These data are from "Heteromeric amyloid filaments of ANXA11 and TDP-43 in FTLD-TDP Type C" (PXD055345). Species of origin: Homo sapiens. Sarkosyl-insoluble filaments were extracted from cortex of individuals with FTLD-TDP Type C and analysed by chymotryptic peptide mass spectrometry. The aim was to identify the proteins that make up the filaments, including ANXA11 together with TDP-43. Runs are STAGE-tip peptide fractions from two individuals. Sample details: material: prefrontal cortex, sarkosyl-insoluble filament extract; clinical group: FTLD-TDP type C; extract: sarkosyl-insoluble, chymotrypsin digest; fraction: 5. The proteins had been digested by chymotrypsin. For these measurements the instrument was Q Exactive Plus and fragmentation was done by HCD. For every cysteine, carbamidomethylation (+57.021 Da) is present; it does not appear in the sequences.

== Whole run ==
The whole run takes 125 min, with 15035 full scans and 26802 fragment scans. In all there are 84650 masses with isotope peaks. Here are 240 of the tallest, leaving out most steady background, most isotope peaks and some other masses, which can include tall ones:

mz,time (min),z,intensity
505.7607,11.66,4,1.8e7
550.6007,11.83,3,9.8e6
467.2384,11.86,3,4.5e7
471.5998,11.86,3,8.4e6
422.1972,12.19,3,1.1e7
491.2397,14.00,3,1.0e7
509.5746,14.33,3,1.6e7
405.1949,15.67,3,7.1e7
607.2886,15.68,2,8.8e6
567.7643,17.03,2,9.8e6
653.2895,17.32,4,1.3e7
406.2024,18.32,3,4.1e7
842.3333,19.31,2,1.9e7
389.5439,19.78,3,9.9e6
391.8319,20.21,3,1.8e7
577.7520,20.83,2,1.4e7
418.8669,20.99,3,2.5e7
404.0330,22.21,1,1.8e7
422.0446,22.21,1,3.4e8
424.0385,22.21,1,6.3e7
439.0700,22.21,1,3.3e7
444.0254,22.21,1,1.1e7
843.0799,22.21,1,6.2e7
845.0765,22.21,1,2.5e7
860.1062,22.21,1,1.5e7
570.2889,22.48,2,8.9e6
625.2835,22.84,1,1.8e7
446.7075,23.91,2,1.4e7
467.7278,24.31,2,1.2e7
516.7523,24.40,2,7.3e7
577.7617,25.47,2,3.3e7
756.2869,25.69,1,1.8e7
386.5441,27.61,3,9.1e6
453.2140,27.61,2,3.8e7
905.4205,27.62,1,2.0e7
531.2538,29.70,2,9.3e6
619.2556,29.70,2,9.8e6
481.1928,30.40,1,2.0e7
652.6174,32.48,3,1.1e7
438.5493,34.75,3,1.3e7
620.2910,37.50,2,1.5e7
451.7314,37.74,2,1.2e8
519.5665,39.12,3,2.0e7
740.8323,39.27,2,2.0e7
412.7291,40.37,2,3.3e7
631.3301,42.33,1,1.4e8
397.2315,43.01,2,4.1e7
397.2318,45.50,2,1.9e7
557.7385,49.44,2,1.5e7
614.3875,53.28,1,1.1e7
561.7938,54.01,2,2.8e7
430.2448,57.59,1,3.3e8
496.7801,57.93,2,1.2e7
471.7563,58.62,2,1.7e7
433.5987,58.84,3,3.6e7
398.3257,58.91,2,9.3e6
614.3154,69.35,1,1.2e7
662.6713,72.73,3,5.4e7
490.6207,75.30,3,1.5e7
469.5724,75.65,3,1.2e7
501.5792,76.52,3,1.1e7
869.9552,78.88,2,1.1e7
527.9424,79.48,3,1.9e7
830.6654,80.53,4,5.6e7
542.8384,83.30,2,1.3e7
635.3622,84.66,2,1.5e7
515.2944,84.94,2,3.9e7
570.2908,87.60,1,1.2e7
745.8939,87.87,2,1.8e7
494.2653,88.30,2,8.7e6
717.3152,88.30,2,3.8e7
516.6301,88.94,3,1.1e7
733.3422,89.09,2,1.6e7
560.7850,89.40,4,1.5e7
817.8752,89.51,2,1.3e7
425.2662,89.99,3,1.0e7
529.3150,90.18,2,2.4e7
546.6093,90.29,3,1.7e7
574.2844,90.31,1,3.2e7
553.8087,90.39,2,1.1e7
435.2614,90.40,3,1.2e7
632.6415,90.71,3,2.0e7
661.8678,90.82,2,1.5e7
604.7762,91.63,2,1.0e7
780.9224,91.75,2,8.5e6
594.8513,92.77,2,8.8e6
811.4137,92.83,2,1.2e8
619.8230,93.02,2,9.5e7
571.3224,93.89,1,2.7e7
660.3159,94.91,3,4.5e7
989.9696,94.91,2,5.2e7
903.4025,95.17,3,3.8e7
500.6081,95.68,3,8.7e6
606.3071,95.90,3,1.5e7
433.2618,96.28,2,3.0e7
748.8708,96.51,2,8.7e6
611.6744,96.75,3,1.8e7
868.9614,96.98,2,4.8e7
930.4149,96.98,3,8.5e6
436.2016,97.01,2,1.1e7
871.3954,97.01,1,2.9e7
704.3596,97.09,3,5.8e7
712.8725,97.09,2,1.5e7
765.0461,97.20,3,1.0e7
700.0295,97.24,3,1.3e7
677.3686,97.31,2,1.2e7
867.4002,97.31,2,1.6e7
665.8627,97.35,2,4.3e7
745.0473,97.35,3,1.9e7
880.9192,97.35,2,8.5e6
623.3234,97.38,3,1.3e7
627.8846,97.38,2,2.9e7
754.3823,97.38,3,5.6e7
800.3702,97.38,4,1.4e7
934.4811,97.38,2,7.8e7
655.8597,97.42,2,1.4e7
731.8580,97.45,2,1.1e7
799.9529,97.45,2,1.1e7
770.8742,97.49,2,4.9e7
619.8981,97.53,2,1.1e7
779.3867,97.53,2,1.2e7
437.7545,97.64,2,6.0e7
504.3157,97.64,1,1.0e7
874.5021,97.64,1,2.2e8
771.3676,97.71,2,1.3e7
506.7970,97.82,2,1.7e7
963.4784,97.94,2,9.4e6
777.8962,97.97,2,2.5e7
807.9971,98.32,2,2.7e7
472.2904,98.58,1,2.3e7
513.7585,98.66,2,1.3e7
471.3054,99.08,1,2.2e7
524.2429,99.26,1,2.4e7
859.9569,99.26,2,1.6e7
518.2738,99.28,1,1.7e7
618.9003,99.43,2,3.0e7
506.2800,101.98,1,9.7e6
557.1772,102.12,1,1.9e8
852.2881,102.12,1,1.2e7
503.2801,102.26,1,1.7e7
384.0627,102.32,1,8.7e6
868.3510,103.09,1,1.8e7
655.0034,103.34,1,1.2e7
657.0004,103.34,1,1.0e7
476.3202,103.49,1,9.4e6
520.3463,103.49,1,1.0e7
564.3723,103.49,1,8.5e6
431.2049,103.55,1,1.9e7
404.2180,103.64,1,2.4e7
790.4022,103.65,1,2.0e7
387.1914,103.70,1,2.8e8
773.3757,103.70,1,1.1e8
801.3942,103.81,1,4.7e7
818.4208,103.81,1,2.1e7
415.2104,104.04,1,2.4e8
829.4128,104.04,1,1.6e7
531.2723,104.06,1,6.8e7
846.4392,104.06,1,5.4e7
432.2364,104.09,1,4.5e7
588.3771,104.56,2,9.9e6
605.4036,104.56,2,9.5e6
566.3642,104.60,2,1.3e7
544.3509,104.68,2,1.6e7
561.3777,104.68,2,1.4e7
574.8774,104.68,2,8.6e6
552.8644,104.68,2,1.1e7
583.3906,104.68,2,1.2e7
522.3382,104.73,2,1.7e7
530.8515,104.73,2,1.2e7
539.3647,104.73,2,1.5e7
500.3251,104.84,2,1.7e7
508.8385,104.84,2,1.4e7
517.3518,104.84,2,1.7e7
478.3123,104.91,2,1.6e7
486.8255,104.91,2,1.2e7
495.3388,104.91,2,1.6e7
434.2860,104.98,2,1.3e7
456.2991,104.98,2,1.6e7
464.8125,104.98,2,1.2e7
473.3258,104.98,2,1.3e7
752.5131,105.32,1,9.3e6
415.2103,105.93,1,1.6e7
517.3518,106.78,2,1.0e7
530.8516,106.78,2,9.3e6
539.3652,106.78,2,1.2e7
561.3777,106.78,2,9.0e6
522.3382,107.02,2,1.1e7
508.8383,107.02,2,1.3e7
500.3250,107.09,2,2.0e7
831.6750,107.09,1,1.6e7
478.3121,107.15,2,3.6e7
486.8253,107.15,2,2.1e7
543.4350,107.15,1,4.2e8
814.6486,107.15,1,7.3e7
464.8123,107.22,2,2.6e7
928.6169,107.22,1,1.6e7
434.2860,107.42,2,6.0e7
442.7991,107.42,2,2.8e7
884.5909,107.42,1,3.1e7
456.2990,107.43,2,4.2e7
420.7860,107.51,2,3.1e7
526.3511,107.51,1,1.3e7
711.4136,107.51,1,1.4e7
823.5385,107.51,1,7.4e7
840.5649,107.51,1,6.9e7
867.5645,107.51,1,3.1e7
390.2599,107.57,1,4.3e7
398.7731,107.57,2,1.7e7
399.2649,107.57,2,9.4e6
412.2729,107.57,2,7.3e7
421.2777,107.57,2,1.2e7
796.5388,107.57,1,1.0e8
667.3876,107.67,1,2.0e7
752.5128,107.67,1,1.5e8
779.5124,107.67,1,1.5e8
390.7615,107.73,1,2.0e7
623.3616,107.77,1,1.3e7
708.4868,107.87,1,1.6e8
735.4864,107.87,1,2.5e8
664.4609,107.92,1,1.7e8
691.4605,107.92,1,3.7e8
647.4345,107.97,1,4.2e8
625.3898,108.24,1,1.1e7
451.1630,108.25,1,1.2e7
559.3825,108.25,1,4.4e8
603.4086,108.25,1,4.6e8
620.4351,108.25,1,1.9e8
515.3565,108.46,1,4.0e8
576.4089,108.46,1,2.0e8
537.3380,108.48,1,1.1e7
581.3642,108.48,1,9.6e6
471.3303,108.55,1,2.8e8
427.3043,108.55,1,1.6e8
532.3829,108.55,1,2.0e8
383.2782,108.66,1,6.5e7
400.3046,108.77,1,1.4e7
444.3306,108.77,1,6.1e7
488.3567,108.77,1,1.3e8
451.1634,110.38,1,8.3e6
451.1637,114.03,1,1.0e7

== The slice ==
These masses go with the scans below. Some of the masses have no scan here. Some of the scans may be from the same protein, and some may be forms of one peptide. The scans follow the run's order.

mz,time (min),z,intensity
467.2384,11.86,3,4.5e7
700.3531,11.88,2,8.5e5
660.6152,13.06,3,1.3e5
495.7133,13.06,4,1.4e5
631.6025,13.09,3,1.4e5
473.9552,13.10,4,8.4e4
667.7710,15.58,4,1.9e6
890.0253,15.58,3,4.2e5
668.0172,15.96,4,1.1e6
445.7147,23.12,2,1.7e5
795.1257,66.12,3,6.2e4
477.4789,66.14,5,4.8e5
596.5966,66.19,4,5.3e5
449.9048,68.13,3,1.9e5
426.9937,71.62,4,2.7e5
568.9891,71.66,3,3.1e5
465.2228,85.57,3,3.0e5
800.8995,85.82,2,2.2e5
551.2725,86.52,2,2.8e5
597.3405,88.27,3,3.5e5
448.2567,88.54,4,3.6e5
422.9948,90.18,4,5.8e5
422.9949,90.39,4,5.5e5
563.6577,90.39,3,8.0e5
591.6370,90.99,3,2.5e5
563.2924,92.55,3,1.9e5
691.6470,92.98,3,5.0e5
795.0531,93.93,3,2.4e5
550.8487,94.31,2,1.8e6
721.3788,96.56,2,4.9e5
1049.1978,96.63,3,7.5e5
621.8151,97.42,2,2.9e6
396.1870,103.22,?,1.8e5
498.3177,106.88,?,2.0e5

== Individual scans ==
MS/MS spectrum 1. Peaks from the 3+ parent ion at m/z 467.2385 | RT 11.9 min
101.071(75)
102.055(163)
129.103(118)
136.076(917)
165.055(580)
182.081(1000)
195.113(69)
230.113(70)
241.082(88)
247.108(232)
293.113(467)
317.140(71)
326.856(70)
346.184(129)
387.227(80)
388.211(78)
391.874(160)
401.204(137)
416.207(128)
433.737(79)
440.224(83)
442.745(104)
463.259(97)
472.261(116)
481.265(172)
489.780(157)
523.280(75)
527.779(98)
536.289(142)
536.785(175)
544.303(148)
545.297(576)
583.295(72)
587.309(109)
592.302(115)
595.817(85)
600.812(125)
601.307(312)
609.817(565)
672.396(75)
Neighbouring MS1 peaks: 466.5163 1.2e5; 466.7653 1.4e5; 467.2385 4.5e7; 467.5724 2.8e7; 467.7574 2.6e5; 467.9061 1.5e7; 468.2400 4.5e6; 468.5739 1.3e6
Identified fragments: {"182.08": "y1+", "317.14": "b2+", "416.21": "b3+", "544.30": "b4+", "672.40": "b5+", "387.23": "b6++", "481.27": "b8++", "545.30": "b9++", "609.82": "b10++", "293.11": "y2-H2O+", "472.26": "b8-H2O++", "536.29": "b9-H2O++", "536.79": "b9-NH3++", "600.81": "b10-H2O++", "601.31": "b10-NH3++", "388.21": "a3+", "230.11": "TQ internal", "101.07": "imm(Q)", "102.06": "imm(E)", "136.08": "imm(Y)"}
Candidate: RCVKKTSTQEY (confidence 99%)
Source protein: Calcium/calmodulin-dependent protein kinase type II subunit gamma (CAMK2G, Q13555)

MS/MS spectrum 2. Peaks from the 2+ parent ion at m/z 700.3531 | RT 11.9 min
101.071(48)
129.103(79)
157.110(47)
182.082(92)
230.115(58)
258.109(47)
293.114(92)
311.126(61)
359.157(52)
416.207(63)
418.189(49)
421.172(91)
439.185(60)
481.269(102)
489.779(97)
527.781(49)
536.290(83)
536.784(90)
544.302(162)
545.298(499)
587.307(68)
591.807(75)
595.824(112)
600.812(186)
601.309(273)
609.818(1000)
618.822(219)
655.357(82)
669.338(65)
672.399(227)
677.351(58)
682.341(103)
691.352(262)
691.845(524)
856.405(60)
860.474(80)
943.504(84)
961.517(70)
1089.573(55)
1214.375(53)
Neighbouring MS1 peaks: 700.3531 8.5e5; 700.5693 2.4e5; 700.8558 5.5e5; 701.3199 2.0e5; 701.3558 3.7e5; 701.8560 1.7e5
The same neutral mass as scan 1, in a different charge state and at about the same time. Shared peaks include scan 1's b3+, b4+, b5+, b8++, b9++, b10++ and y1+.
Identified fragments: {"182.08": "y1+", "311.13": "y2+", "439.19": "y3+", "856.41": "y7+", "416.21": "b3+", "544.30": "b4+", "672.40": "b5+", "860.47": "b7+", "961.52": "b8+", "481.27": "b8++", "1089.57": "b9+", "545.30": "b9++", "609.82": "b10++", "293.11": "y2-H2O+", "421.17": "y3-H2O+", "943.50": "b8-H2O+", "536.29": "b9-H2O++", "536.78": "b9-NH3++", "600.81": "b10-H2O++", "601.31": "b10-NH3++", "691.35": "precursor-H2O++", "691.85": "precursor-NH3++", "230.12": "TQ internal", "258.11": "QE internal", "359.16": "TQE internal", "101.07": "imm(Q)"}
Candidate: RCVKKTSTQEY (confidence 99%)
Source protein: Calcium/calmodulin-dependent protein kinase type II subunit gamma (CAMK2G, Q13555)

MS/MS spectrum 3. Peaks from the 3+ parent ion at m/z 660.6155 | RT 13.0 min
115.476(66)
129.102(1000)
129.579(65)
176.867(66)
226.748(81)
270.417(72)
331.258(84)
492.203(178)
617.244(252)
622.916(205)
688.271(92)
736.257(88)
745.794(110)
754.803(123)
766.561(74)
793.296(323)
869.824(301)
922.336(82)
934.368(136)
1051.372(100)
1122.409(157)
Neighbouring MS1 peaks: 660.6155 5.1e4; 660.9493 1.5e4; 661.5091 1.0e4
Identified fragments: {"492.20": "y4+", "793.30": "y7+", "922.34": "y8+", "1051.37": "y9+", "1122.41": "y10+", "754.80": "y13++", "869.82": "y15++", "622.92": "y16+++", "745.79": "y13-H2O++"}
Candidate: IKDDEKEAEEGEDDRDS (confidence 90%)
Source protein: Heterogeneous nuclear ribonucleoproteins C1/C2 (HNRNPC, P07910) (or a close relative)

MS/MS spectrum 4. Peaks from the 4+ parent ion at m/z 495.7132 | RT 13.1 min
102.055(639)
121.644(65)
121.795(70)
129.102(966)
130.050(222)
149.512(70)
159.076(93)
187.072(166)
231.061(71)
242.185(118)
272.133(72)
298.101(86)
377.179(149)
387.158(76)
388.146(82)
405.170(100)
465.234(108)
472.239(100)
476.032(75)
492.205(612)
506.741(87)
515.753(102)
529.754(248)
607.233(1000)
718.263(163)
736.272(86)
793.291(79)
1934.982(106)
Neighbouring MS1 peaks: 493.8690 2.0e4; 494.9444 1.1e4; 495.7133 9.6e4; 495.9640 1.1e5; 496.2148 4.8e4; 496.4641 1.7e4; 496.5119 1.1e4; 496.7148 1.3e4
Identified fragments: {"377.18": "y3+", "492.21": "y4+", "607.23": "y5+", "736.27": "y6+", "793.29": "y7+", "242.19": "b2+", "472.24": "b4+", "465.23": "b8++", "529.75": "b9++", "718.26": "y6-H2O+", "388.15": "y7-H2O++", "159.08": "EG-CO internal", "187.07": "EG internal", "231.06": "DD internal", "272.13": "DR internal", "102.06": "imm(E)"}
Candidate: IKDDEKEAEEGEDDRDS (confidence 98%)
Source protein: Heterogeneous nuclear ribonucleoproteins C1/C2 (HNRNPC, P07910) (or a close relative)

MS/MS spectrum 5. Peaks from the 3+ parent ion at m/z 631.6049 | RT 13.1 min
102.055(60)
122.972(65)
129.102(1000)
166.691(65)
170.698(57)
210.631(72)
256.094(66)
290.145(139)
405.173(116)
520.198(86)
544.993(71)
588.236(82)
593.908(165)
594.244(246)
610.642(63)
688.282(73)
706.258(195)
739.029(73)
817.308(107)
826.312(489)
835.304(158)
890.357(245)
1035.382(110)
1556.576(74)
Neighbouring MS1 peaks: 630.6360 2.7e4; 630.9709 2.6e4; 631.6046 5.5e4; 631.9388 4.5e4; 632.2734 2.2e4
Against scan 4, the neutral mass is about 87.03 Da lighter. The two peak together, so the shorter may have broken off the longer in the ion source. Shifted by that mass: scan 4's y3+ to 290.15 (y2+ here), y4+ to 405.17 (y3+ here), y5+ to 520.20 (y4+ here), y7+ to 706.26 (y6+ here).
Identified fragments: {"290.15": "y2+", "405.17": "y3+", "520.20": "y4+", "706.26": "y6+", "835.30": "y7+", "1035.38": "y9+", "826.31": "y14++", "890.36": "y15++", "593.91": "y15+++", "102.06": "imm(E)", "594.24": "y15+++ iso1"}
Candidate: IKDDEKEAEEGEDDRD (confidence 99%)
Source protein: Heterogeneous nuclear ribonucleoproteins C1/C2 (HNRNPC, P07910) (or a close relative)

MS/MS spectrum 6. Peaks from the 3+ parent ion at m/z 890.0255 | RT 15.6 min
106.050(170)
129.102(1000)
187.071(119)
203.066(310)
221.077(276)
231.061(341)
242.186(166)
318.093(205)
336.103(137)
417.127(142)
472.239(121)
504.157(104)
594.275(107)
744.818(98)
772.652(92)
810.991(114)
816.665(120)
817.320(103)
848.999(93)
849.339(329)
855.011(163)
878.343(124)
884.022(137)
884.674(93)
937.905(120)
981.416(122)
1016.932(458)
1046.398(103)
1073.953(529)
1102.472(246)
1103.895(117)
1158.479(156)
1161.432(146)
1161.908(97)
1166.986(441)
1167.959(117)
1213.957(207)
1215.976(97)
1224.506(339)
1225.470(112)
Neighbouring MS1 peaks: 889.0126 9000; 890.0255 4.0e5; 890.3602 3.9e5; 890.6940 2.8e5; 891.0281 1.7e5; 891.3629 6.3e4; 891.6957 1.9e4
Identified fragments: {"106.05": "y1+", "221.08": "y2+", "336.10": "y3+", "1213.96": "y22++", "242.19": "b2+", "472.24": "b4+", "594.28": "b10++", "744.82": "b13++", "937.91": "b16++", "981.42": "b17++", "1016.93": "b18++", "1073.95": "b19++", "1102.47": "b20++", "1166.99": "b21++", "1224.51": "b22++", "203.07": "y2-H2O+", "318.09": "y3-H2O+", "504.16": "y5-H2O+", "1158.48": "b21-NH3++", "1215.98": "b22-NH3++", "884.02": "precursor-H2O+++", "187.07": "EG internal", "231.06": "DD internal", "417.13": "GEDD internal"}
Candidate: IKDDEKEAEEGEDDRDSANGEDDS (confidence 99%)
Source protein: Heterogeneous nuclear ribonucleoproteins C1/C2 (HNRNPC, P07910)

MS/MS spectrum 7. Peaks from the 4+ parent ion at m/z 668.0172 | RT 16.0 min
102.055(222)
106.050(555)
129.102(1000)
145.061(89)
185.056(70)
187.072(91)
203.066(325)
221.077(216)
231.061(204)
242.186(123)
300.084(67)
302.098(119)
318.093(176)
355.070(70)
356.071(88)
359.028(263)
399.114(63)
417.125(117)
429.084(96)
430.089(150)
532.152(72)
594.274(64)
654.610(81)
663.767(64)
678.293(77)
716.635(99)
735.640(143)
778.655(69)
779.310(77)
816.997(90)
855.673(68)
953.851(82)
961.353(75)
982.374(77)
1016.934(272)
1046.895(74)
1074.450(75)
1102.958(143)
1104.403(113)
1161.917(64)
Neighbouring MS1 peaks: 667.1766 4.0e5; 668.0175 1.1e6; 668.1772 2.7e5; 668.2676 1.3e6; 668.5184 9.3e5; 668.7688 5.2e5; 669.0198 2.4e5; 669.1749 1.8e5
Relative to scan 6, the neutral mass is about 0.99 Da heavier. Recurring here: scan 6's b2+, b10++, b18++, y1+ and y2+. Shifted by that mass, divided by the ion's charge: scan 6's b19++ to 1074.45, b20++ to 1102.96.
Identified fragments: {"106.05": "y1+", "221.08": "y2+", "242.19": "b2+", "594.27": "b10++", "654.61": "b17+++", "1016.93": "b18++", "678.29": "b18+++", "1074.45": "b19++", "716.64": "b19+++", "1102.96": "b20++", "735.64": "b20+++", "778.66": "b21+++", "817.00": "b22+++", "203.07": "y2-H2O+", "318.09": "y3-H2O+", "663.77": "precursor-NH3++++", "187.07": "EG internal", "231.06": "DD internal", "302.10": "GED internal", "417.13": "GEDD internal", "102.06": "imm(E)"}
Candidate: IKDDEKEAEEGEDDRDSAN(+0.98)GEDDS (confidence 85%)
Source protein: Heterogeneous nuclear ribonucleoproteins C1/C2 (HNRNPC, P07910)

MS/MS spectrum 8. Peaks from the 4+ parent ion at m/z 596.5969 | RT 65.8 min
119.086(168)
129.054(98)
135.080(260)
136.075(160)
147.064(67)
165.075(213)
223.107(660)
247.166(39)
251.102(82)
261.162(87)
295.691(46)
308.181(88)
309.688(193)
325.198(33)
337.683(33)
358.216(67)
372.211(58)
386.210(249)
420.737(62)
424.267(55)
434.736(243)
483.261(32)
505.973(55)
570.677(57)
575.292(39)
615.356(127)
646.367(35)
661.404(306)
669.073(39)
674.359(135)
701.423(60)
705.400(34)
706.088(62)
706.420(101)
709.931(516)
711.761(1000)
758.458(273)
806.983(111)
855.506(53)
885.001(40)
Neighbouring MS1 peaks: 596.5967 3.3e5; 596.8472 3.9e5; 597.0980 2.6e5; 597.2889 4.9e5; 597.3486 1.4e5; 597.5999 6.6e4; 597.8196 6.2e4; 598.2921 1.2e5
Identified fragments: {"615.36": "y5+", "308.18": "y5++", "661.40": "y12++", "709.93": "y13++", "758.46": "y14++", "505.97": "y14+++", "806.98": "y15++", "855.51": "y16++", "570.68": "y16+++", "711.76": "y20+++", "251.10": "b2+", "575.29": "b5+", "674.36": "b6+", "337.68": "b6++", "386.21": "b7++", "434.74": "b8++", "483.26": "b9++", "701.42": "y13-NH3++", "223.11": "a2+", "646.37": "a6+", "325.20": "PAR internal", "424.27": "PARV internal", "136.08": "imm(Y)"}
Candidate: SYPARVPPPPPIARAVVPSKRQ (confidence 90%)
Source protein: Heterogeneous nuclear ribonucleoproteins C1/C2 (HNRNPC, P07910)

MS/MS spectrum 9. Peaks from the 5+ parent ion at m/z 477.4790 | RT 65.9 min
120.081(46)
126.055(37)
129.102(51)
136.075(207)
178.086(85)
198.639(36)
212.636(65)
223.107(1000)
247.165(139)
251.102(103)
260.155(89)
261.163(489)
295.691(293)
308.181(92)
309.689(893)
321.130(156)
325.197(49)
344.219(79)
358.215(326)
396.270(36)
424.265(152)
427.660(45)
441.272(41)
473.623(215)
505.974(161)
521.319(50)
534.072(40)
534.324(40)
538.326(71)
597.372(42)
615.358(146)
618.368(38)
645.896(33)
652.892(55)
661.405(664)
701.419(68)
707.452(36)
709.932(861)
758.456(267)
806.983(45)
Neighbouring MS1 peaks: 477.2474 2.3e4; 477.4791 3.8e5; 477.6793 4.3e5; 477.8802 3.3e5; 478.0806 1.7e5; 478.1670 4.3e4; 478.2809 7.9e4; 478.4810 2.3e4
Same neutral mass as scan 8, in a different charge state and at about the same time. Recurring here: scan 8's b2+, y5+, y5++, y12++, y13++, y14++, y14+++ and y15++.
Identified fragments: {"615.36": "y5+", "308.18": "y5++", "661.41": "y12++", "441.27": "y12+++", "709.93": "y13++", "473.62": "y13+++", "758.46": "y14++", "505.97": "y14+++", "806.98": "y15++", "538.33": "y15+++", "251.10": "b2+", "652.89": "y12-NH3++", "701.42": "y13-NH3++", "223.11": "a2+", "325.20": "PAR internal", "424.27": "PARV internal", "521.32": "PARVP internal", "618.37": "PARVPP internal", "136.08": "imm(Y)"}
Candidate: SYPARVPPPPPIARAVVPSKRQ (confidence 90%)
Source protein: Heterogeneous nuclear ribonucleoproteins C1/C2 (HNRNPC, P07910)

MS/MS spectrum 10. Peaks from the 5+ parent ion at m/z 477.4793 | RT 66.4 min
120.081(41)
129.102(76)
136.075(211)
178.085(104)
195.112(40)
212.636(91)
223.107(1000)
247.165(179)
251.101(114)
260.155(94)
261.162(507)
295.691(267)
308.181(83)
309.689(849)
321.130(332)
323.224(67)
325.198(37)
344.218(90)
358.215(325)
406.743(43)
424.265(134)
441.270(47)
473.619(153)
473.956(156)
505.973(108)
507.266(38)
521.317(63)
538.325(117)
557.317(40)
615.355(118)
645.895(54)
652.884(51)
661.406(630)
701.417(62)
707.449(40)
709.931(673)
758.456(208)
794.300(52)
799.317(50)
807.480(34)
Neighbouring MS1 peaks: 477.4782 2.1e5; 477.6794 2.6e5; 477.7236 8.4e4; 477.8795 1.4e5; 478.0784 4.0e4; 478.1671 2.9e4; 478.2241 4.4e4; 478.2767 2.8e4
Same precursor as scan 9. Shared peaks include scan 9's y5++, y12++, y12+++, y13++, y13+++, y14++, y14+++ and y15+++.
Identified fragments: {"615.36": "y5+", "308.18": "y5++", "661.41": "y12++", "441.27": "y12+++", "709.93": "y13++", "473.62": "y13+++", "758.46": "y14++", "505.97": "y14+++", "538.33": "y15+++", "251.10": "b2+", "557.32": "b16+++", "652.88": "y12-NH3++", "701.42": "y13-NH3++", "223.11": "a2+", "195.11": "PP internal", "325.20": "PAR internal", "424.27": "PARV internal", "521.32": "PARVP internal", "136.08": "imm(Y)", "473.96": "y13+++ iso1"}
Candidate: SYPARVPPPPPIARAVVPSKRQ (confidence 90%)
Source protein: Heterogeneous nuclear ribonucleoproteins C1/C2 (HNRNPC, P07910)

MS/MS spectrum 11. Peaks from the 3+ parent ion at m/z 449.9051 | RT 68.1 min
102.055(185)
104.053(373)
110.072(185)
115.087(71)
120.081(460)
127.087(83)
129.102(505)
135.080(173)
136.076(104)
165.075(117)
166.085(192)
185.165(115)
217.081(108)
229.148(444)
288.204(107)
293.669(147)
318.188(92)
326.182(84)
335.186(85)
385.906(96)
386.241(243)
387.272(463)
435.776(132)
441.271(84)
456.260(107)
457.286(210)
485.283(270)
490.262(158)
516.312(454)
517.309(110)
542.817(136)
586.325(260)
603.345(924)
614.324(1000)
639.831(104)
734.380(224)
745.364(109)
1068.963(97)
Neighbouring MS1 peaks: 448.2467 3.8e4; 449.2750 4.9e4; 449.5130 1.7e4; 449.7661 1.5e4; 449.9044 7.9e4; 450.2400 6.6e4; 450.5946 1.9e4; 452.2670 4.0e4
Identified fragments: {"288.20": "y2+", "387.27": "y3+", "516.31": "y4+", "603.35": "y5+", "734.38": "y6+", "485.28": "b5+", "614.32": "b6+", "745.36": "b7+", "586.33": "y5-NH3+", "457.29": "a5+", "217.08": "SE internal", "102.06": "imm(E)", "104.05": "imm(M)"}
Candidate: ASRGIEMSEVRL (confidence 99%)
Source protein: Dihydrolipoyl dehydrogenase, mitochondrial (DLD, P09622)

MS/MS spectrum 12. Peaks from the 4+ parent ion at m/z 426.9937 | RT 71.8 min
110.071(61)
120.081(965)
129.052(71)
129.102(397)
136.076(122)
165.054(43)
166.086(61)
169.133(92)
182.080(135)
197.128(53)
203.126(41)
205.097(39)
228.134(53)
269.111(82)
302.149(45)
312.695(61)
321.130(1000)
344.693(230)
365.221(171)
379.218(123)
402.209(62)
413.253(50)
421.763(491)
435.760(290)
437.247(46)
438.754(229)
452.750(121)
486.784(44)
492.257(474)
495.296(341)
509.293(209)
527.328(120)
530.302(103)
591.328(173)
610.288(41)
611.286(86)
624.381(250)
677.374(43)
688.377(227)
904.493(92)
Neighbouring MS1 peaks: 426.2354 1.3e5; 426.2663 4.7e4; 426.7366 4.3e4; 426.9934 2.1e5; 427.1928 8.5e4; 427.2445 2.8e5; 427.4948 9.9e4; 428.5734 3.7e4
Identified fragments: {"492.26": "y4+", "591.33": "y5+", "688.38": "y6+", "344.69": "y6++", "402.21": "b4+", "530.30": "b5+", "379.22": "b8++", "435.76": "b9++", "509.29": "b10++", "527.33": "y5-CH4SO+", "624.38": "y6-CH4SO+", "312.70": "y6-CH4SO++", "228.13": "AGV internal", "120.08": "imm(F)"}
Candidate: SRSAKAGVIFPVGRM(+15.99)L (confidence 90%)
Source protein: Core histone macro-H2A.1 (MACROH2A1, O75367)

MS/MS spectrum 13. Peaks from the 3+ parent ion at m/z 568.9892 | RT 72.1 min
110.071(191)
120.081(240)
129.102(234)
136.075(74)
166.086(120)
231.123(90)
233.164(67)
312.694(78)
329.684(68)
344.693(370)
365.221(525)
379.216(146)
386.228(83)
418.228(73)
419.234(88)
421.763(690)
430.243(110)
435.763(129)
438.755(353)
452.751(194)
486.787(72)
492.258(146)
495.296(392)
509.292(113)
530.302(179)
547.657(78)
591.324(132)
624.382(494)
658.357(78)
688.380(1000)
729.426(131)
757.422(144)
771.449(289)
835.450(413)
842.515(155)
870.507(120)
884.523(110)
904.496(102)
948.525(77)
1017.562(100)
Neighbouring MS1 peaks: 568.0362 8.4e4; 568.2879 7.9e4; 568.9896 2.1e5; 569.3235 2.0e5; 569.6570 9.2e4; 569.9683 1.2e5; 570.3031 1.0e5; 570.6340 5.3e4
Same neutral mass as scan 12, in a different charge state and at about the same time. The peaks in common include scan 12's b5+, b8++, b9++, b10++, y4+, y5+, y6+ and y6++.
Identified fragments: {"492.26": "y4+", "591.32": "y5+", "688.38": "y6+", "344.69": "y6++", "835.45": "y7+", "418.23": "y7++", "948.53": "y8+", "166.09": "b3++", "530.30": "b5+", "658.36": "b7+", "329.68": "b7++", "757.42": "b8+", "379.22": "b8++", "870.51": "b9+", "435.76": "b9++", "1017.56": "b10+", "509.29": "b10++", "624.38": "y6-CH4SO+", "312.69": "y6-CH4SO++", "771.45": "y7-CH4SO+", "386.23": "y7-CH4SO++", "842.52": "a9+", "547.66": "precursor-CH4SO+++", "120.08": "imm(F)"}
Candidate: SRSAKAGVIFPVGRM(+15.99)L (confidence 90%)
Source protein: Core histone macro-H2A.1 (MACROH2A1, O75367)

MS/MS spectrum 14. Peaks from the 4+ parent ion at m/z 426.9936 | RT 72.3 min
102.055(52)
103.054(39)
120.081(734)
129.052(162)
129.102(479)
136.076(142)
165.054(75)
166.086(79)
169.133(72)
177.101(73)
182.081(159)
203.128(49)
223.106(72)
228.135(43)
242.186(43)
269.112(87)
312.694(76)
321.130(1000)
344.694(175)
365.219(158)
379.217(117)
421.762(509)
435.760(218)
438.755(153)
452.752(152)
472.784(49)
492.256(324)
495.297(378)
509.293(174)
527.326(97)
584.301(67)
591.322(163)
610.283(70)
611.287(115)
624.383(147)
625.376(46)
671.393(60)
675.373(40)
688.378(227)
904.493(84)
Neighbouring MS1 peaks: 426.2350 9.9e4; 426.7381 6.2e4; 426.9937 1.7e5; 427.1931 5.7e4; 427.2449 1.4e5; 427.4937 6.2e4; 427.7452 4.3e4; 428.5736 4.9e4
Same precursor as scan 12. The peaks in common include that scan's b8++, b9++, b10++, y4+, y5+, y6+ and y6++.
Identified fragments: {"492.26": "y4+", "591.32": "y5+", "688.38": "y6+", "344.69": "y6++", "379.22": "b8++", "435.76": "b9++", "509.29": "b10++", "527.33": "y5-CH4SO+", "624.38": "y6-CH4SO+", "312.69": "y6-CH4SO++", "228.14": "AGV internal", "120.08": "imm(F)"}
Candidate: SRSAKAGVIFPVGRM(+15.99)L (confidence 90%)
Source protein: Core histone macro-H2A.1 (MACROH2A1, O75367)

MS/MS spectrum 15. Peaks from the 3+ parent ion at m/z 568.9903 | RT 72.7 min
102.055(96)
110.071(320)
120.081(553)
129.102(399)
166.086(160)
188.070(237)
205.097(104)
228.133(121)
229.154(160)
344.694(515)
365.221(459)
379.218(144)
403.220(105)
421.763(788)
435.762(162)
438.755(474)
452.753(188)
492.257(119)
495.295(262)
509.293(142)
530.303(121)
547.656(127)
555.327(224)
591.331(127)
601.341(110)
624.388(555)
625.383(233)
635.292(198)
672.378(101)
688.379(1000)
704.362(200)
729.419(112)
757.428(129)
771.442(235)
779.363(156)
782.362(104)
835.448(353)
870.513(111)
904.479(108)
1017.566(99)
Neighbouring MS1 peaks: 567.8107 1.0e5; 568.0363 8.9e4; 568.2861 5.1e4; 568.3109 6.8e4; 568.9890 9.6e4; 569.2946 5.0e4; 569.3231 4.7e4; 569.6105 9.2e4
Same precursor as scan 13. Shared peaks include scan 13's b9+, b9++, b10++, y4+, y5+, y6+, y6++ and y7+.
Identified fragments: {"492.26": "y4+", "591.33": "y5+", "688.38": "y6+", "344.69": "y6++", "835.45": "y7+", "530.30": "b5+", "601.34": "b6+", "757.43": "b8+", "379.22": "b8++", "870.51": "b9+", "435.76": "b9++", "509.29": "b10++", "547.66": "precursor-CH4SO+++", "228.13": "AGV internal", "120.08": "imm(F)"}
Candidate: SRSAKAGVIFPVGRM(+15.99)L (confidence 90%)
Source protein: Core histone macro-H2A.1 (MACROH2A1, O75367)

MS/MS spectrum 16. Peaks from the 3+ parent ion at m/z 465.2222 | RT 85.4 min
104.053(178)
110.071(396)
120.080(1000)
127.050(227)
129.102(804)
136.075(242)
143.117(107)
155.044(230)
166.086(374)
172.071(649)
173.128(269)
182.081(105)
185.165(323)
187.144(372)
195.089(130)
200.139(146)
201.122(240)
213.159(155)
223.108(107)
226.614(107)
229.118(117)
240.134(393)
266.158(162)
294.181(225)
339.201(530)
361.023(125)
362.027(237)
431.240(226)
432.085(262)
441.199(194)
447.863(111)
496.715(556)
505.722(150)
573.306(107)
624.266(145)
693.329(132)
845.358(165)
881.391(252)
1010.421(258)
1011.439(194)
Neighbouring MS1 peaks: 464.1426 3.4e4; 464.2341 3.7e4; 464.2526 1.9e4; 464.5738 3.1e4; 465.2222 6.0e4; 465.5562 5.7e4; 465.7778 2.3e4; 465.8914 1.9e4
Identified fragments: {"166.09": "y1+", "294.18": "y2+", "431.24": "y3+", "693.33": "y5+", "881.39": "y7+", "441.20": "y7++", "1010.42": "y8+", "505.72": "y8++", "172.07": "b2+", "496.72": "y8-H2O++", "155.04": "b2-NH3+", "185.17": "LV-CO internal", "201.12": "VE-CO internal", "213.16": "LV internal", "229.12": "VE internal", "266.16": "HK internal", "104.05": "imm(M)", "110.07": "imm(H)", "120.08": "imm(F)"}
Candidate: GNLVEGMDFHKF (confidence 99%)
Source protein: Calcium/calmodulin-dependent protein kinase type II subunit gamma (CAMK2G, Q13555)

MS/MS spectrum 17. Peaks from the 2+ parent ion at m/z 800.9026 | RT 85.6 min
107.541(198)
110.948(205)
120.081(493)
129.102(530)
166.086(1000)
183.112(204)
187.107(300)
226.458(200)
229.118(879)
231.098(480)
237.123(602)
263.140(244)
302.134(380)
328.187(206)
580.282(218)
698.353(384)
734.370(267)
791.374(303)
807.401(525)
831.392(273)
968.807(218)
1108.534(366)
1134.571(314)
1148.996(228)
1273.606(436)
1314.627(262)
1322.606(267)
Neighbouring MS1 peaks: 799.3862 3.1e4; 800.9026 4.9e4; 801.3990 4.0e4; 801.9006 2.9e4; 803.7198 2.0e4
Identified fragments: {"166.09": "y1+", "237.12": "y2+", "831.39": "y7+", "580.28": "y11++", "1273.61": "y13+", "229.12": "b2+", "328.19": "b3+", "1134.57": "b12+", "231.10": "TE internal", "302.13": "TEA internal", "120.08": "imm(F)"}
Candidate: LDVGGGATVHQVTEAF (confidence 90%)
Source protein: Succinate--CoA ligase [ADP-forming] subunit beta, mitochondrial (SUCLA2, Q9P2R7)

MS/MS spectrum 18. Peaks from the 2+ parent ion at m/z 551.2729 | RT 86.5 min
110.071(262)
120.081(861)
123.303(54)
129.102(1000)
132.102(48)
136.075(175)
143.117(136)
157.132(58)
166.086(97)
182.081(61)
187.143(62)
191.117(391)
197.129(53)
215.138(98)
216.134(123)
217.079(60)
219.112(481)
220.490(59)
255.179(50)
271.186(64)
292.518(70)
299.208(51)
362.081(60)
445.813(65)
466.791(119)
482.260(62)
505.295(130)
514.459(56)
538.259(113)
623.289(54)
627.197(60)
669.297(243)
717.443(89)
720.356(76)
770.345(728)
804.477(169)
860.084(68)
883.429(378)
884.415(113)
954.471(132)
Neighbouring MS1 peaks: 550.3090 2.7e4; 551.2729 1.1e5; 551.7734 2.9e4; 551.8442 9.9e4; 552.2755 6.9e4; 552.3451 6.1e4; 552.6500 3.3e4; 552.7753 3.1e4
Identified fragments: {"166.09": "y1+", "538.26": "y4+", "669.30": "y5+", "770.35": "y6+", "883.43": "y7+", "954.47": "y8+", "219.11": "b2+", "191.12": "a2+", "187.14": "IT-CO internal", "197.13": "IT-H2O internal", "215.14": "IT internal", "120.08": "imm(F)"}
Candidate: FAITMERSF (confidence 99%)
Source protein: Succinate--CoA ligase [ADP-forming] subunit beta, mitochondrial (SUCLA2, Q9P2R7)

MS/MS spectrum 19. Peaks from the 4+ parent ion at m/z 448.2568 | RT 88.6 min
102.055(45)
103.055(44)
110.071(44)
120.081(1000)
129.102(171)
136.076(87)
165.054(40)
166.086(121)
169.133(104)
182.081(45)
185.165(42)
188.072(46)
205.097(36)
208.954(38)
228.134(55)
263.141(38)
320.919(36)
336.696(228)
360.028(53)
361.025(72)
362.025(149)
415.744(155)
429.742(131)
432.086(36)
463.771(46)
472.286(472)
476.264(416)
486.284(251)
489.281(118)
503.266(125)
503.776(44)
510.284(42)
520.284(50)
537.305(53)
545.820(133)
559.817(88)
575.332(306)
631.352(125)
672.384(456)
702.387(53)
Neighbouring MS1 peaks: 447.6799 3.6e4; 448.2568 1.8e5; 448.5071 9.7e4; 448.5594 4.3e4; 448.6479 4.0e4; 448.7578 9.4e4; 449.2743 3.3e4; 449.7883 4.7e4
Identified fragments: {"263.14": "y2+", "476.26": "y4+", "575.33": "y5+", "672.38": "y6+", "336.70": "y6++", "631.35": "b6+", "702.39": "b7+", "429.74": "b9++", "486.28": "b10++", "559.82": "b11++", "228.13": "AGV internal", "120.08": "imm(F)"}
Candidate: TSRSAKAGVIFPVGRML (confidence 99%)
Source protein: Core histone macro-H2A.1 (MACROH2A1, O75367)

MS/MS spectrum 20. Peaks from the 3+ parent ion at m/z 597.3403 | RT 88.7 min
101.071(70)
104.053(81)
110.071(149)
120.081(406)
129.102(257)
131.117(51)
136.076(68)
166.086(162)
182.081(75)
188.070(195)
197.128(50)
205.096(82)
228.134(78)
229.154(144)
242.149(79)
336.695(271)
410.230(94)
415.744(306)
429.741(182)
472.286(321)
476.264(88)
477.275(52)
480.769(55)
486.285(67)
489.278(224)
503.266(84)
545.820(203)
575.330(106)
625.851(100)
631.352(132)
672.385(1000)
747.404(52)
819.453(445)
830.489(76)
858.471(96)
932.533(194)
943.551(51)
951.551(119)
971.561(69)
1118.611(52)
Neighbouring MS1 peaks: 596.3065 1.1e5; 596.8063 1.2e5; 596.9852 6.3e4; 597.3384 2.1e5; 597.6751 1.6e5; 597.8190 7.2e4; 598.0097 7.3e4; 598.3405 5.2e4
Same neutral mass as scan 19, in a different charge state and at about the same time. Recurring here: that scan's b6+, b9++, b10++, y4+, y5+, y6+ and y6++.
Identified fragments: {"476.26": "y4+", "575.33": "y5+", "672.39": "y6+", "336.70": "y6++", "819.45": "y7+", "410.23": "y7++", "932.53": "y8+", "631.35": "b6+", "858.47": "b9+", "429.74": "b9++", "971.56": "b10+", "486.29": "b10++", "1118.61": "b11+", "477.28": "b10-H2O++", "197.13": "PV internal", "228.13": "AGV internal", "104.05": "imm(M)", "120.08": "imm(F)"}
Candidate: TSRSAKAGVIFPVGRML (confidence 90%)
Source protein: Core histone macro-H2A.1 (MACROH2A1, O75367)

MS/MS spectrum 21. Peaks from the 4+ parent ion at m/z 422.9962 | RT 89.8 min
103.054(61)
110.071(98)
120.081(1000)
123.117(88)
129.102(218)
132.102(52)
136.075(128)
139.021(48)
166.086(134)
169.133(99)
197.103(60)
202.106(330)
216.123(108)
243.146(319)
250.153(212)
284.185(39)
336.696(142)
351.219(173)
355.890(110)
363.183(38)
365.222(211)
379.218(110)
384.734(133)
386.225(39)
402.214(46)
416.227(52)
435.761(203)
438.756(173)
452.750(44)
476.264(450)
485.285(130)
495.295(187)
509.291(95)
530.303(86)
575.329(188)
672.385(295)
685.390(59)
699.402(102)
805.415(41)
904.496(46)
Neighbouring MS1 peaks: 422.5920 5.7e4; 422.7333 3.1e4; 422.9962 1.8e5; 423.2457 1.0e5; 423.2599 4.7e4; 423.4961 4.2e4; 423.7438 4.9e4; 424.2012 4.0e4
Relative to scan 14, the neutral mass is about 15.99 Da lighter. The peaks in common include scan 14's b8++, b9++ and b10++. Shifted by that mass, divided by the ion's charge: that scan's y4+ to 476.26, y5+ to 575.33, y6+ to 672.39, y6++ to 336.70.
Identified fragments: {"132.10": "y1+", "476.26": "y4+", "575.33": "y5+", "672.39": "y6+", "336.70": "y6++", "530.30": "b5+", "379.22": "b8++", "435.76": "b9++", "509.29": "b10++", "120.08": "imm(F)"}
Candidate: SRSAKAGVIFPVGRML (confidence 99%)
Source protein: Core histone macro-H2A.1 (MACROH2A1, O75367)

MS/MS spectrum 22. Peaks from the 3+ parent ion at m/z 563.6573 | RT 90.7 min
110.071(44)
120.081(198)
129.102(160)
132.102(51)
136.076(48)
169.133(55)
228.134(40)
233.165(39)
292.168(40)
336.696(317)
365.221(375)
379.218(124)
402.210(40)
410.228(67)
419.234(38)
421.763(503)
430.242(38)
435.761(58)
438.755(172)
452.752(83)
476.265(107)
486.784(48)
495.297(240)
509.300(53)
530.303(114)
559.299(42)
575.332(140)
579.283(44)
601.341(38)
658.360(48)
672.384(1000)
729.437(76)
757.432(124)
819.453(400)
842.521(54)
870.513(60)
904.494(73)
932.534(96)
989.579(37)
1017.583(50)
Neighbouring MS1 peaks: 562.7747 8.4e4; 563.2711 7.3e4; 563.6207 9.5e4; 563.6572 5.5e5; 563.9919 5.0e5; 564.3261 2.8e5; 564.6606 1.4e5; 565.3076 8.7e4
Same neutral mass as scan 21, in a different charge state. The peaks in common include that scan's b8++, b9++, b10++, y1+, y4+, y5+, y6+ and y6++.
Identified fragments: {"132.10": "y1+", "476.27": "y4+", "575.33": "y5+", "672.38": "y6+", "336.70": "y6++", "819.45": "y7+", "410.23": "y7++", "932.53": "y8+", "402.21": "b4+", "530.30": "b5+", "601.34": "b6+", "658.36": "b7+", "757.43": "b8+", "379.22": "b8++", "870.51": "b9+", "435.76": "b9++", "1017.58": "b10+", "509.30": "b10++", "292.17": "b6-H2O++", "729.44": "a8+", "842.52": "a9+", "228.13": "AGV internal", "120.08": "imm(F)"}
Candidate: SRSAKAGVIFPVGRML (confidence 99%)
Source protein: Core histone macro-H2A.1 (MACROH2A1, O75367)

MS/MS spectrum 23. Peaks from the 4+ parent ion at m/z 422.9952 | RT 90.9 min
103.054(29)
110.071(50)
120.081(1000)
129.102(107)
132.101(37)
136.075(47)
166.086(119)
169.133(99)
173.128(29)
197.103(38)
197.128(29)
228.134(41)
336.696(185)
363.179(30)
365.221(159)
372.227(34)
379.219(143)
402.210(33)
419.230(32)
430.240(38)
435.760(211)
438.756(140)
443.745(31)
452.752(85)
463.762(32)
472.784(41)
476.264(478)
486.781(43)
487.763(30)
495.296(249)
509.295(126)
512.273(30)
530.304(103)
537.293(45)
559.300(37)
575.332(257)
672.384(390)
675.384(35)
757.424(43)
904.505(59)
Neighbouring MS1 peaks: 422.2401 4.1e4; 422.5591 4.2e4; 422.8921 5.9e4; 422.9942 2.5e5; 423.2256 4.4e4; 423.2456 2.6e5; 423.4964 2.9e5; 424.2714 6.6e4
Same neutral mass as scan 22, in a different charge state and at about the same time. Shared peaks include scan 22's b8++, b9++, b10++, y1+, y4+, y5+, y6+ and y6++.
Identified fragments: {"132.10": "y1+", "476.26": "y4+", "575.33": "y5+", "672.38": "y6+", "336.70": "y6++", "402.21": "b4+", "530.30": "b5+", "757.42": "b8+", "379.22": "b8++", "435.76": "b9++", "509.30": "b10++", "169.13": "PV-CO internal", "197.13": "PV internal", "228.13": "AGV internal", "120.08": "imm(F)"}
Candidate: SRSAKAGVIFPVGRML (confidence 99%)
Source protein: Core histone macro-H2A.1 (MACROH2A1, O75367)

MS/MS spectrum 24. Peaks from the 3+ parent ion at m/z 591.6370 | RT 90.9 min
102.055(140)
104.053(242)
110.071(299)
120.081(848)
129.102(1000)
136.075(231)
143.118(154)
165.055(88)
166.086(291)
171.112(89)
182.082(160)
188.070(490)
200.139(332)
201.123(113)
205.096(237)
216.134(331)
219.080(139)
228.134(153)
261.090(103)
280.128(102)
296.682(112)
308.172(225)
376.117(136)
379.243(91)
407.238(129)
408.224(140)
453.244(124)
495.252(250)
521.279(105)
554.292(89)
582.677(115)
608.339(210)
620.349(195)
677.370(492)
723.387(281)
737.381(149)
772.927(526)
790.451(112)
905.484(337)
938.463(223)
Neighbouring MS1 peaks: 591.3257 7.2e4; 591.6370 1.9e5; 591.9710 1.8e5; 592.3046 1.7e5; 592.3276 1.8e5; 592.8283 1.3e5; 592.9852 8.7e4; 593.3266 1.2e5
Identified fragments: {"166.09": "y1+", "280.13": "y2+", "408.22": "y3+", "495.25": "y4+", "608.34": "y5+", "737.38": "y6+", "171.11": "b2+", "308.17": "b3+", "407.24": "b4+", "521.28": "b6+", "620.35": "b7+", "677.37": "b8+", "790.45": "b9+", "905.48": "b10+", "453.24": "b10++", "143.12": "a2+", "379.24": "a4+", "201.12": "IS internal", "216.13": "SK internal", "261.09": "ME internal", "376.12": "DME internal", "102.06": "imm(E)", "104.05": "imm(M)", "110.07": "imm(H)", "120.08": "imm(F)"}
Candidate: LGHVGGVGIDMEISKNF (confidence 99%)
Source protein: Dihydrolipoyl dehydrogenase, mitochondrial (DLD, P09622)

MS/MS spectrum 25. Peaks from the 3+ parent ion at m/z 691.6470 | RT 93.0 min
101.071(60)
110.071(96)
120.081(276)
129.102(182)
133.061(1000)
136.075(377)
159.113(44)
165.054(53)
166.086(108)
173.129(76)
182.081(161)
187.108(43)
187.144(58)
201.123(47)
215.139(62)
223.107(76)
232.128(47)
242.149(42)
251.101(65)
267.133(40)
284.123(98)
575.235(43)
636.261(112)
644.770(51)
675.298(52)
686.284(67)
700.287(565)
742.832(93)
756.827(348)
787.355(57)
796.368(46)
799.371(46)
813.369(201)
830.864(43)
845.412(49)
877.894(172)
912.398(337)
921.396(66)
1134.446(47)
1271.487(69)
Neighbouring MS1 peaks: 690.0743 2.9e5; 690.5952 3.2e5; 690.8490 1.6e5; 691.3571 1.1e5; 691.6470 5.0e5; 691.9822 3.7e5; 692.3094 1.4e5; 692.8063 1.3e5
Identified fragments: {"133.06": "y1+", "232.13": "y2+", "251.10": "b2+", "1134.45": "b10+", "636.26": "b11++", "700.29": "b12++", "756.83": "b13++", "813.37": "b14++", "877.89": "b15++", "921.40": "b16++", "912.40": "b16-H2O++", "223.11": "a2+", "159.11": "SV-CO internal", "187.11": "SV internal", "242.15": "QI internal", "101.07": "imm(Q)", "110.07": "imm(H)", "136.08": "imm(Y)"}
Candidate: YSEADASHCIHQILESVN (confidence 99%)
Source protein: Calcium/calmodulin-dependent protein kinase type II subunit gamma (CAMK2G, Q13555)

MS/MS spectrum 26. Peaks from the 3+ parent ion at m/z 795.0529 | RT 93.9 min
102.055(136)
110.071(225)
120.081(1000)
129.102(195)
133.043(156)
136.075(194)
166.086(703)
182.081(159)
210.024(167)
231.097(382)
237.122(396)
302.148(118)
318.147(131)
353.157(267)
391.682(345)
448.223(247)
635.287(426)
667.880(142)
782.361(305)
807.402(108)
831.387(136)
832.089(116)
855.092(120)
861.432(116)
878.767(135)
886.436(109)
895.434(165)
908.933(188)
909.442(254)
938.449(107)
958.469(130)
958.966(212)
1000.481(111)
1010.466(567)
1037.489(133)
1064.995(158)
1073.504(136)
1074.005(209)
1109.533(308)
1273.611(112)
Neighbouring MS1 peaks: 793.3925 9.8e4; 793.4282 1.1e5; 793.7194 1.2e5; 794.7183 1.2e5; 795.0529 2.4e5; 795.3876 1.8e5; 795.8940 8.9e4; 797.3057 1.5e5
Identified fragments: {"166.09": "y1+", "237.12": "y2+", "1273.61": "y13+", "353.16": "b4+", "635.29": "b7+", "318.15": "b7++", "782.36": "b8+", "391.68": "b8++", "895.43": "b9+", "448.22": "b9++", "1010.47": "b10+", "1109.53": "b11+", "908.93": "b19++", "958.47": "b20++", "1073.50": "b22++", "1000.48": "b21-NH3++", "1065.00": "b22-NH3++", "231.10": "TE internal", "102.06": "imm(E)", "110.07": "imm(H)", "120.08": "imm(F)", "909.44": "b19++ iso1", "958.97": "b20++ iso1", "1074.01": "b22++ iso1"}
Candidate: HGGTPANFLDVGGGATVHQVTEAF via the M+1 peak (confidence 90%)
Source protein: Succinate--CoA ligase [ADP-forming] subunit beta, mitochondrial (SUCLA2, Q9P2R7)

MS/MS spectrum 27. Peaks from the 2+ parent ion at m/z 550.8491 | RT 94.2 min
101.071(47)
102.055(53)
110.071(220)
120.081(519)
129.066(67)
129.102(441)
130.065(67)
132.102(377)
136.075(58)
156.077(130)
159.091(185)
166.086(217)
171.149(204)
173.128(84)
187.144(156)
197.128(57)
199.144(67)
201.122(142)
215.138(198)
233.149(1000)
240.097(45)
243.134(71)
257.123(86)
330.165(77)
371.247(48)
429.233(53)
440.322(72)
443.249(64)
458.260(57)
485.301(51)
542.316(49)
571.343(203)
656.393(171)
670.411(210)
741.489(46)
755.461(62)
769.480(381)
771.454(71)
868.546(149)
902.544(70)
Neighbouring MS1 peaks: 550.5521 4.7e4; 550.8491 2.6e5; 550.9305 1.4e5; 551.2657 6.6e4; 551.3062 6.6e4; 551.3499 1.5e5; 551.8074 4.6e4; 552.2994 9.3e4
Identified fragments: {"132.10": "y1+", "233.15": "y2+", "199.14": "b2+", "440.32": "b4+", "656.39": "b6+", "769.48": "b7+", "868.55": "b8+", "485.30": "b9++", "215.14": "y2-H2O+", "171.15": "a2+", "741.49": "a7+", "173.13": "LS-CO internal", "201.12": "LS internal", "243.13": "EI internal", "330.17": "LSE internal", "429.23": "SEIV internal", "443.25": "LSEI internal", "458.26": "KLSE internal", "102.06": "imm(E)"}
Candidate: VVKLSEIVTL (confidence 99%)
Source protein: Succinate--CoA ligase [ADP-forming] subunit beta, mitochondrial (SUCLA2, Q9P2R7)

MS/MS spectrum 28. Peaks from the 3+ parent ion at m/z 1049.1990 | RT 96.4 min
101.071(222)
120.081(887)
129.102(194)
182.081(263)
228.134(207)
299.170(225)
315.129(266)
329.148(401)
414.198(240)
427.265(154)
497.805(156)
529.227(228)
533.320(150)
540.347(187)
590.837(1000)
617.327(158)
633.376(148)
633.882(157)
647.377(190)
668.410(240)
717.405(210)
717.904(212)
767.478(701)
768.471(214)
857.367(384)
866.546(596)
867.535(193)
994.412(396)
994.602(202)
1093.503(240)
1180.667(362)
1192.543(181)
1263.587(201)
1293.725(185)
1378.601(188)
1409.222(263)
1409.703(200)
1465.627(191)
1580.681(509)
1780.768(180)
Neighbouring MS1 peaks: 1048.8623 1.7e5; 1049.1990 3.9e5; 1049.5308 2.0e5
Identified fragments: {"182.08": "y1+", "329.15": "y2+", "857.37": "y7+", "994.41": "y8+", "1093.50": "y9+", "1192.54": "y10+", "1263.59": "y11+", "1580.68": "y14+", "299.17": "b3+", "427.27": "b4+", "540.35": "b5+", "668.41": "b6+", "767.48": "b7+", "866.55": "b8+", "994.60": "b9+", "497.81": "b9++", "533.32": "b10++", "1180.67": "b11+", "590.84": "b11++", "647.38": "b12++", "717.41": "b14-H2O++", "717.90": "b14-NH3++", "228.13": "QV internal", "315.13": "QAD internal", "414.20": "VQAD internal", "529.23": "PTNTD internal", "101.07": "imm(Q)", "120.08": "imm(F)"}
Candidate: LGQKLQVVQADIASIDSDAVVHPTNTDFY via the M+1 peak (confidence 99%)
Source protein: Core histone macro-H2A.1 (MACROH2A1, O75367)

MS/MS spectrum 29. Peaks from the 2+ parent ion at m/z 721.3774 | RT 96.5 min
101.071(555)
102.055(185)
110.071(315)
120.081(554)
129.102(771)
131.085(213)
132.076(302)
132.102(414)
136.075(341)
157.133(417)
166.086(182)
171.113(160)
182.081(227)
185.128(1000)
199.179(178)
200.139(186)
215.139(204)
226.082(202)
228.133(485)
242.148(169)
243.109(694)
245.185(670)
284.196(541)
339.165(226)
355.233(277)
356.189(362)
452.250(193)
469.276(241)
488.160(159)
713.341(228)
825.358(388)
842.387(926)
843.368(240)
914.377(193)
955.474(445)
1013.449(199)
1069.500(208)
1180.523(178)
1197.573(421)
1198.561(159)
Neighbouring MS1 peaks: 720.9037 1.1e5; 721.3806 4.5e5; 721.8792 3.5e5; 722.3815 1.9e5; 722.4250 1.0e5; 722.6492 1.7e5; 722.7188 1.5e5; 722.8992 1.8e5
Identified fragments: {"132.10": "y1+", "245.19": "y2+", "185.13": "b2+", "284.20": "b3+", "355.23": "b4+", "469.28": "b5+", "713.34": "b7+", "842.39": "b8+", "955.47": "b9+", "1197.57": "b11+", "452.25": "b5-NH3+", "825.36": "b8-NH3+", "157.13": "a2+", "171.11": "AV internal", "200.14": "LN-CO internal", "228.13": "LN internal", "242.15": "QL internal", "243.11": "NQ internal", "356.19": "LNQ internal", "488.16": "NDEE internal", "101.07": "imm(Q)", "102.06": "imm(E)"}
Candidate: LAVANDEELNQLL (confidence 99%)
Source protein: Core histone macro-H2A.1 (MACROH2A1, O75367) (or a close relative)

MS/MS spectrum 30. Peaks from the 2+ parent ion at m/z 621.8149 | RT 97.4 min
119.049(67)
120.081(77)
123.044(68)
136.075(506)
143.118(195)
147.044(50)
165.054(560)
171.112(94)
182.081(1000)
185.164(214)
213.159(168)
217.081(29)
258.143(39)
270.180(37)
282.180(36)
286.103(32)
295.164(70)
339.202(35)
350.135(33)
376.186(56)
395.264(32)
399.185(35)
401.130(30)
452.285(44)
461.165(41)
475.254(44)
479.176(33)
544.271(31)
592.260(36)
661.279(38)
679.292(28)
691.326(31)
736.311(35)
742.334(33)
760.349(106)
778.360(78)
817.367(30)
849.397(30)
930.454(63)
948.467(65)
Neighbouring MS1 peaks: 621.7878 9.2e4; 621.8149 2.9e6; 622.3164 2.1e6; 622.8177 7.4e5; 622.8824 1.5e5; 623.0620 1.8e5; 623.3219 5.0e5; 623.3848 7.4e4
Identified fragments: {"182.08": "y1+", "295.16": "y2+", "213.16": "b2+", "475.25": "b4+", "691.33": "b6+", "778.36": "b7+", "948.47": "b9+", "544.27": "b5-H2O+", "760.35": "b7-H2O+", "930.45": "b9-H2O+", "185.16": "a2+", "143.12": "IG-CO internal", "171.11": "IG internal", "217.08": "SE internal", "258.14": "SIG internal", "350.14": "FDS internal", "376.19": "LFD internal", "479.18": "FDSE internal", "120.08": "imm(F)", "136.08": "imm(Y)"}
Candidate: VLFDSESIGIY (confidence 99%)
Source protein: Core histone macro-H2A.1 (MACROH2A1, O75367)

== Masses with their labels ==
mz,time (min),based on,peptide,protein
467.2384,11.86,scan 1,RCVKKTSTQEY,CAMK2G
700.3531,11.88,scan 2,RCVKKTSTQEY,CAMK2G
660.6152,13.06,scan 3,IKDDEKEAEEGEDDRDS,HNRNPC (or a close relative)
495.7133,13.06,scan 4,IKDDEKEAEEGEDDRDS,HNRNPC (or a close relative)
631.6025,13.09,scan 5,IKDDEKEAEEGEDDRD,HNRNPC (or a close relative)
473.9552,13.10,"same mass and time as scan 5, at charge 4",IKDDEKEAEEGEDDRD,HNRNPC (or a close relative)
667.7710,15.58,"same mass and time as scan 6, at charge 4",IKDDEKEAEEGEDDRDSANGEDDS,HNRNPC
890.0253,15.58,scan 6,IKDDEKEAEEGEDDRDSANGEDDS,HNRNPC
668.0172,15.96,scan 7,IKDDEKEAEEGEDDRDSAN(+0.98)GEDDS,HNRNPC
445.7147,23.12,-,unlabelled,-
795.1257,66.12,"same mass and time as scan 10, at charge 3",SYPARVPPPPPIARAVVPSKRQ,HNRNPC
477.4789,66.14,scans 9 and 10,SYPARVPPPPPIARAVVPSKRQ,HNRNPC
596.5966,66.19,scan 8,SYPARVPPPPPIARAVVPSKRQ,HNRNPC
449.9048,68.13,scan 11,ASRGIEMSEVRL,DLD
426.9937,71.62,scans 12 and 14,SRSAKAGVIFPVGRM(+15.99)L,MACROH2A1
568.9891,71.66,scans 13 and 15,SRSAKAGVIFPVGRM(+15.99)L,MACROH2A1
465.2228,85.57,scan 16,GNLVEGMDFHKF,CAMK2G
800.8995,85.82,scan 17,LDVGGGATVHQVTEAF,SUCLA2
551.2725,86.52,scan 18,FAITMERSF,SUCLA2
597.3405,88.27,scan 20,TSRSAKAGVIFPVGRML,MACROH2A1
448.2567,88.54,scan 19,TSRSAKAGVIFPVGRML,MACROH2A1
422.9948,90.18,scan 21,SRSAKAGVIFPVGRML,MACROH2A1
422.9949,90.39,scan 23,SRSAKAGVIFPVGRML,MACROH2A1
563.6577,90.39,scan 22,SRSAKAGVIFPVGRML,MACROH2A1
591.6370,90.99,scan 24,LGHVGGVGIDMEISKNF,DLD
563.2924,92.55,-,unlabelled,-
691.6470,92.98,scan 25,YSEADASHCIHQILESVN,CAMK2G
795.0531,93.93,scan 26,HGGTPANFLDVGGGATVHQVTEAF via the M+1 peak,SUCLA2
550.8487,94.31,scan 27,VVKLSEIVTL,SUCLA2
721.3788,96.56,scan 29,LAVANDEELNQLL,MACROH2A1 (or a close relative)
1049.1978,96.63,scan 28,LGQKLQVVQADIASIDSDAVVHPTNTDFY via the M+1 peak,MACROH2A1
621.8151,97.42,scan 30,VLFDSESIGIY,MACROH2A1
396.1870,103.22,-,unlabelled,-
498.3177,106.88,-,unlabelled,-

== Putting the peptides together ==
- Scans 1, 2, 16 and 25: 3 peptides of Calcium/calmodulin-dependent protein kinase type II subunit gamma (CAMK2G, Q13555). These scans cover residues 30-40, 108-125 and 466-477 of its 558 residues.
- Scans 3, 4, 5, 6, 7, 8, 9 and 10: 4 peptides of Heterogeneous nuclear ribonucleoproteins C1/C2 (HNRNPC, P07910). These scans cover residues 138-159 and 283-306 of its 306 residues. 2 of the peptides could also come from a close relative.
- Scans 11 and 24: 2 peptides of Dihydrolipoyl dehydrogenase, mitochondrial (DLD, P09622). These scans cover residues 107-118 and 245-261 of its 509 residues.
- Scans 12, 13, 14, 15, 19, 20, 21, 22, 23, 28, 29 and 30: 5 peptides of Core histone macro-H2A.1 (MACROH2A1, O75367). These scans cover residues 13-29, 83-95, 193-221 and 349-359 of its 369 residues. 1 of the peptides could also come from a close relative.
- Scans 17, 18, 26 and 27: 4 peptides of Succinate--CoA ligase [ADP-forming] subunit beta, mitochondrial (SUCLA2, Q9P2R7). These scans cover residues 169-177, 338-361 and 440-449 of its 463 residues.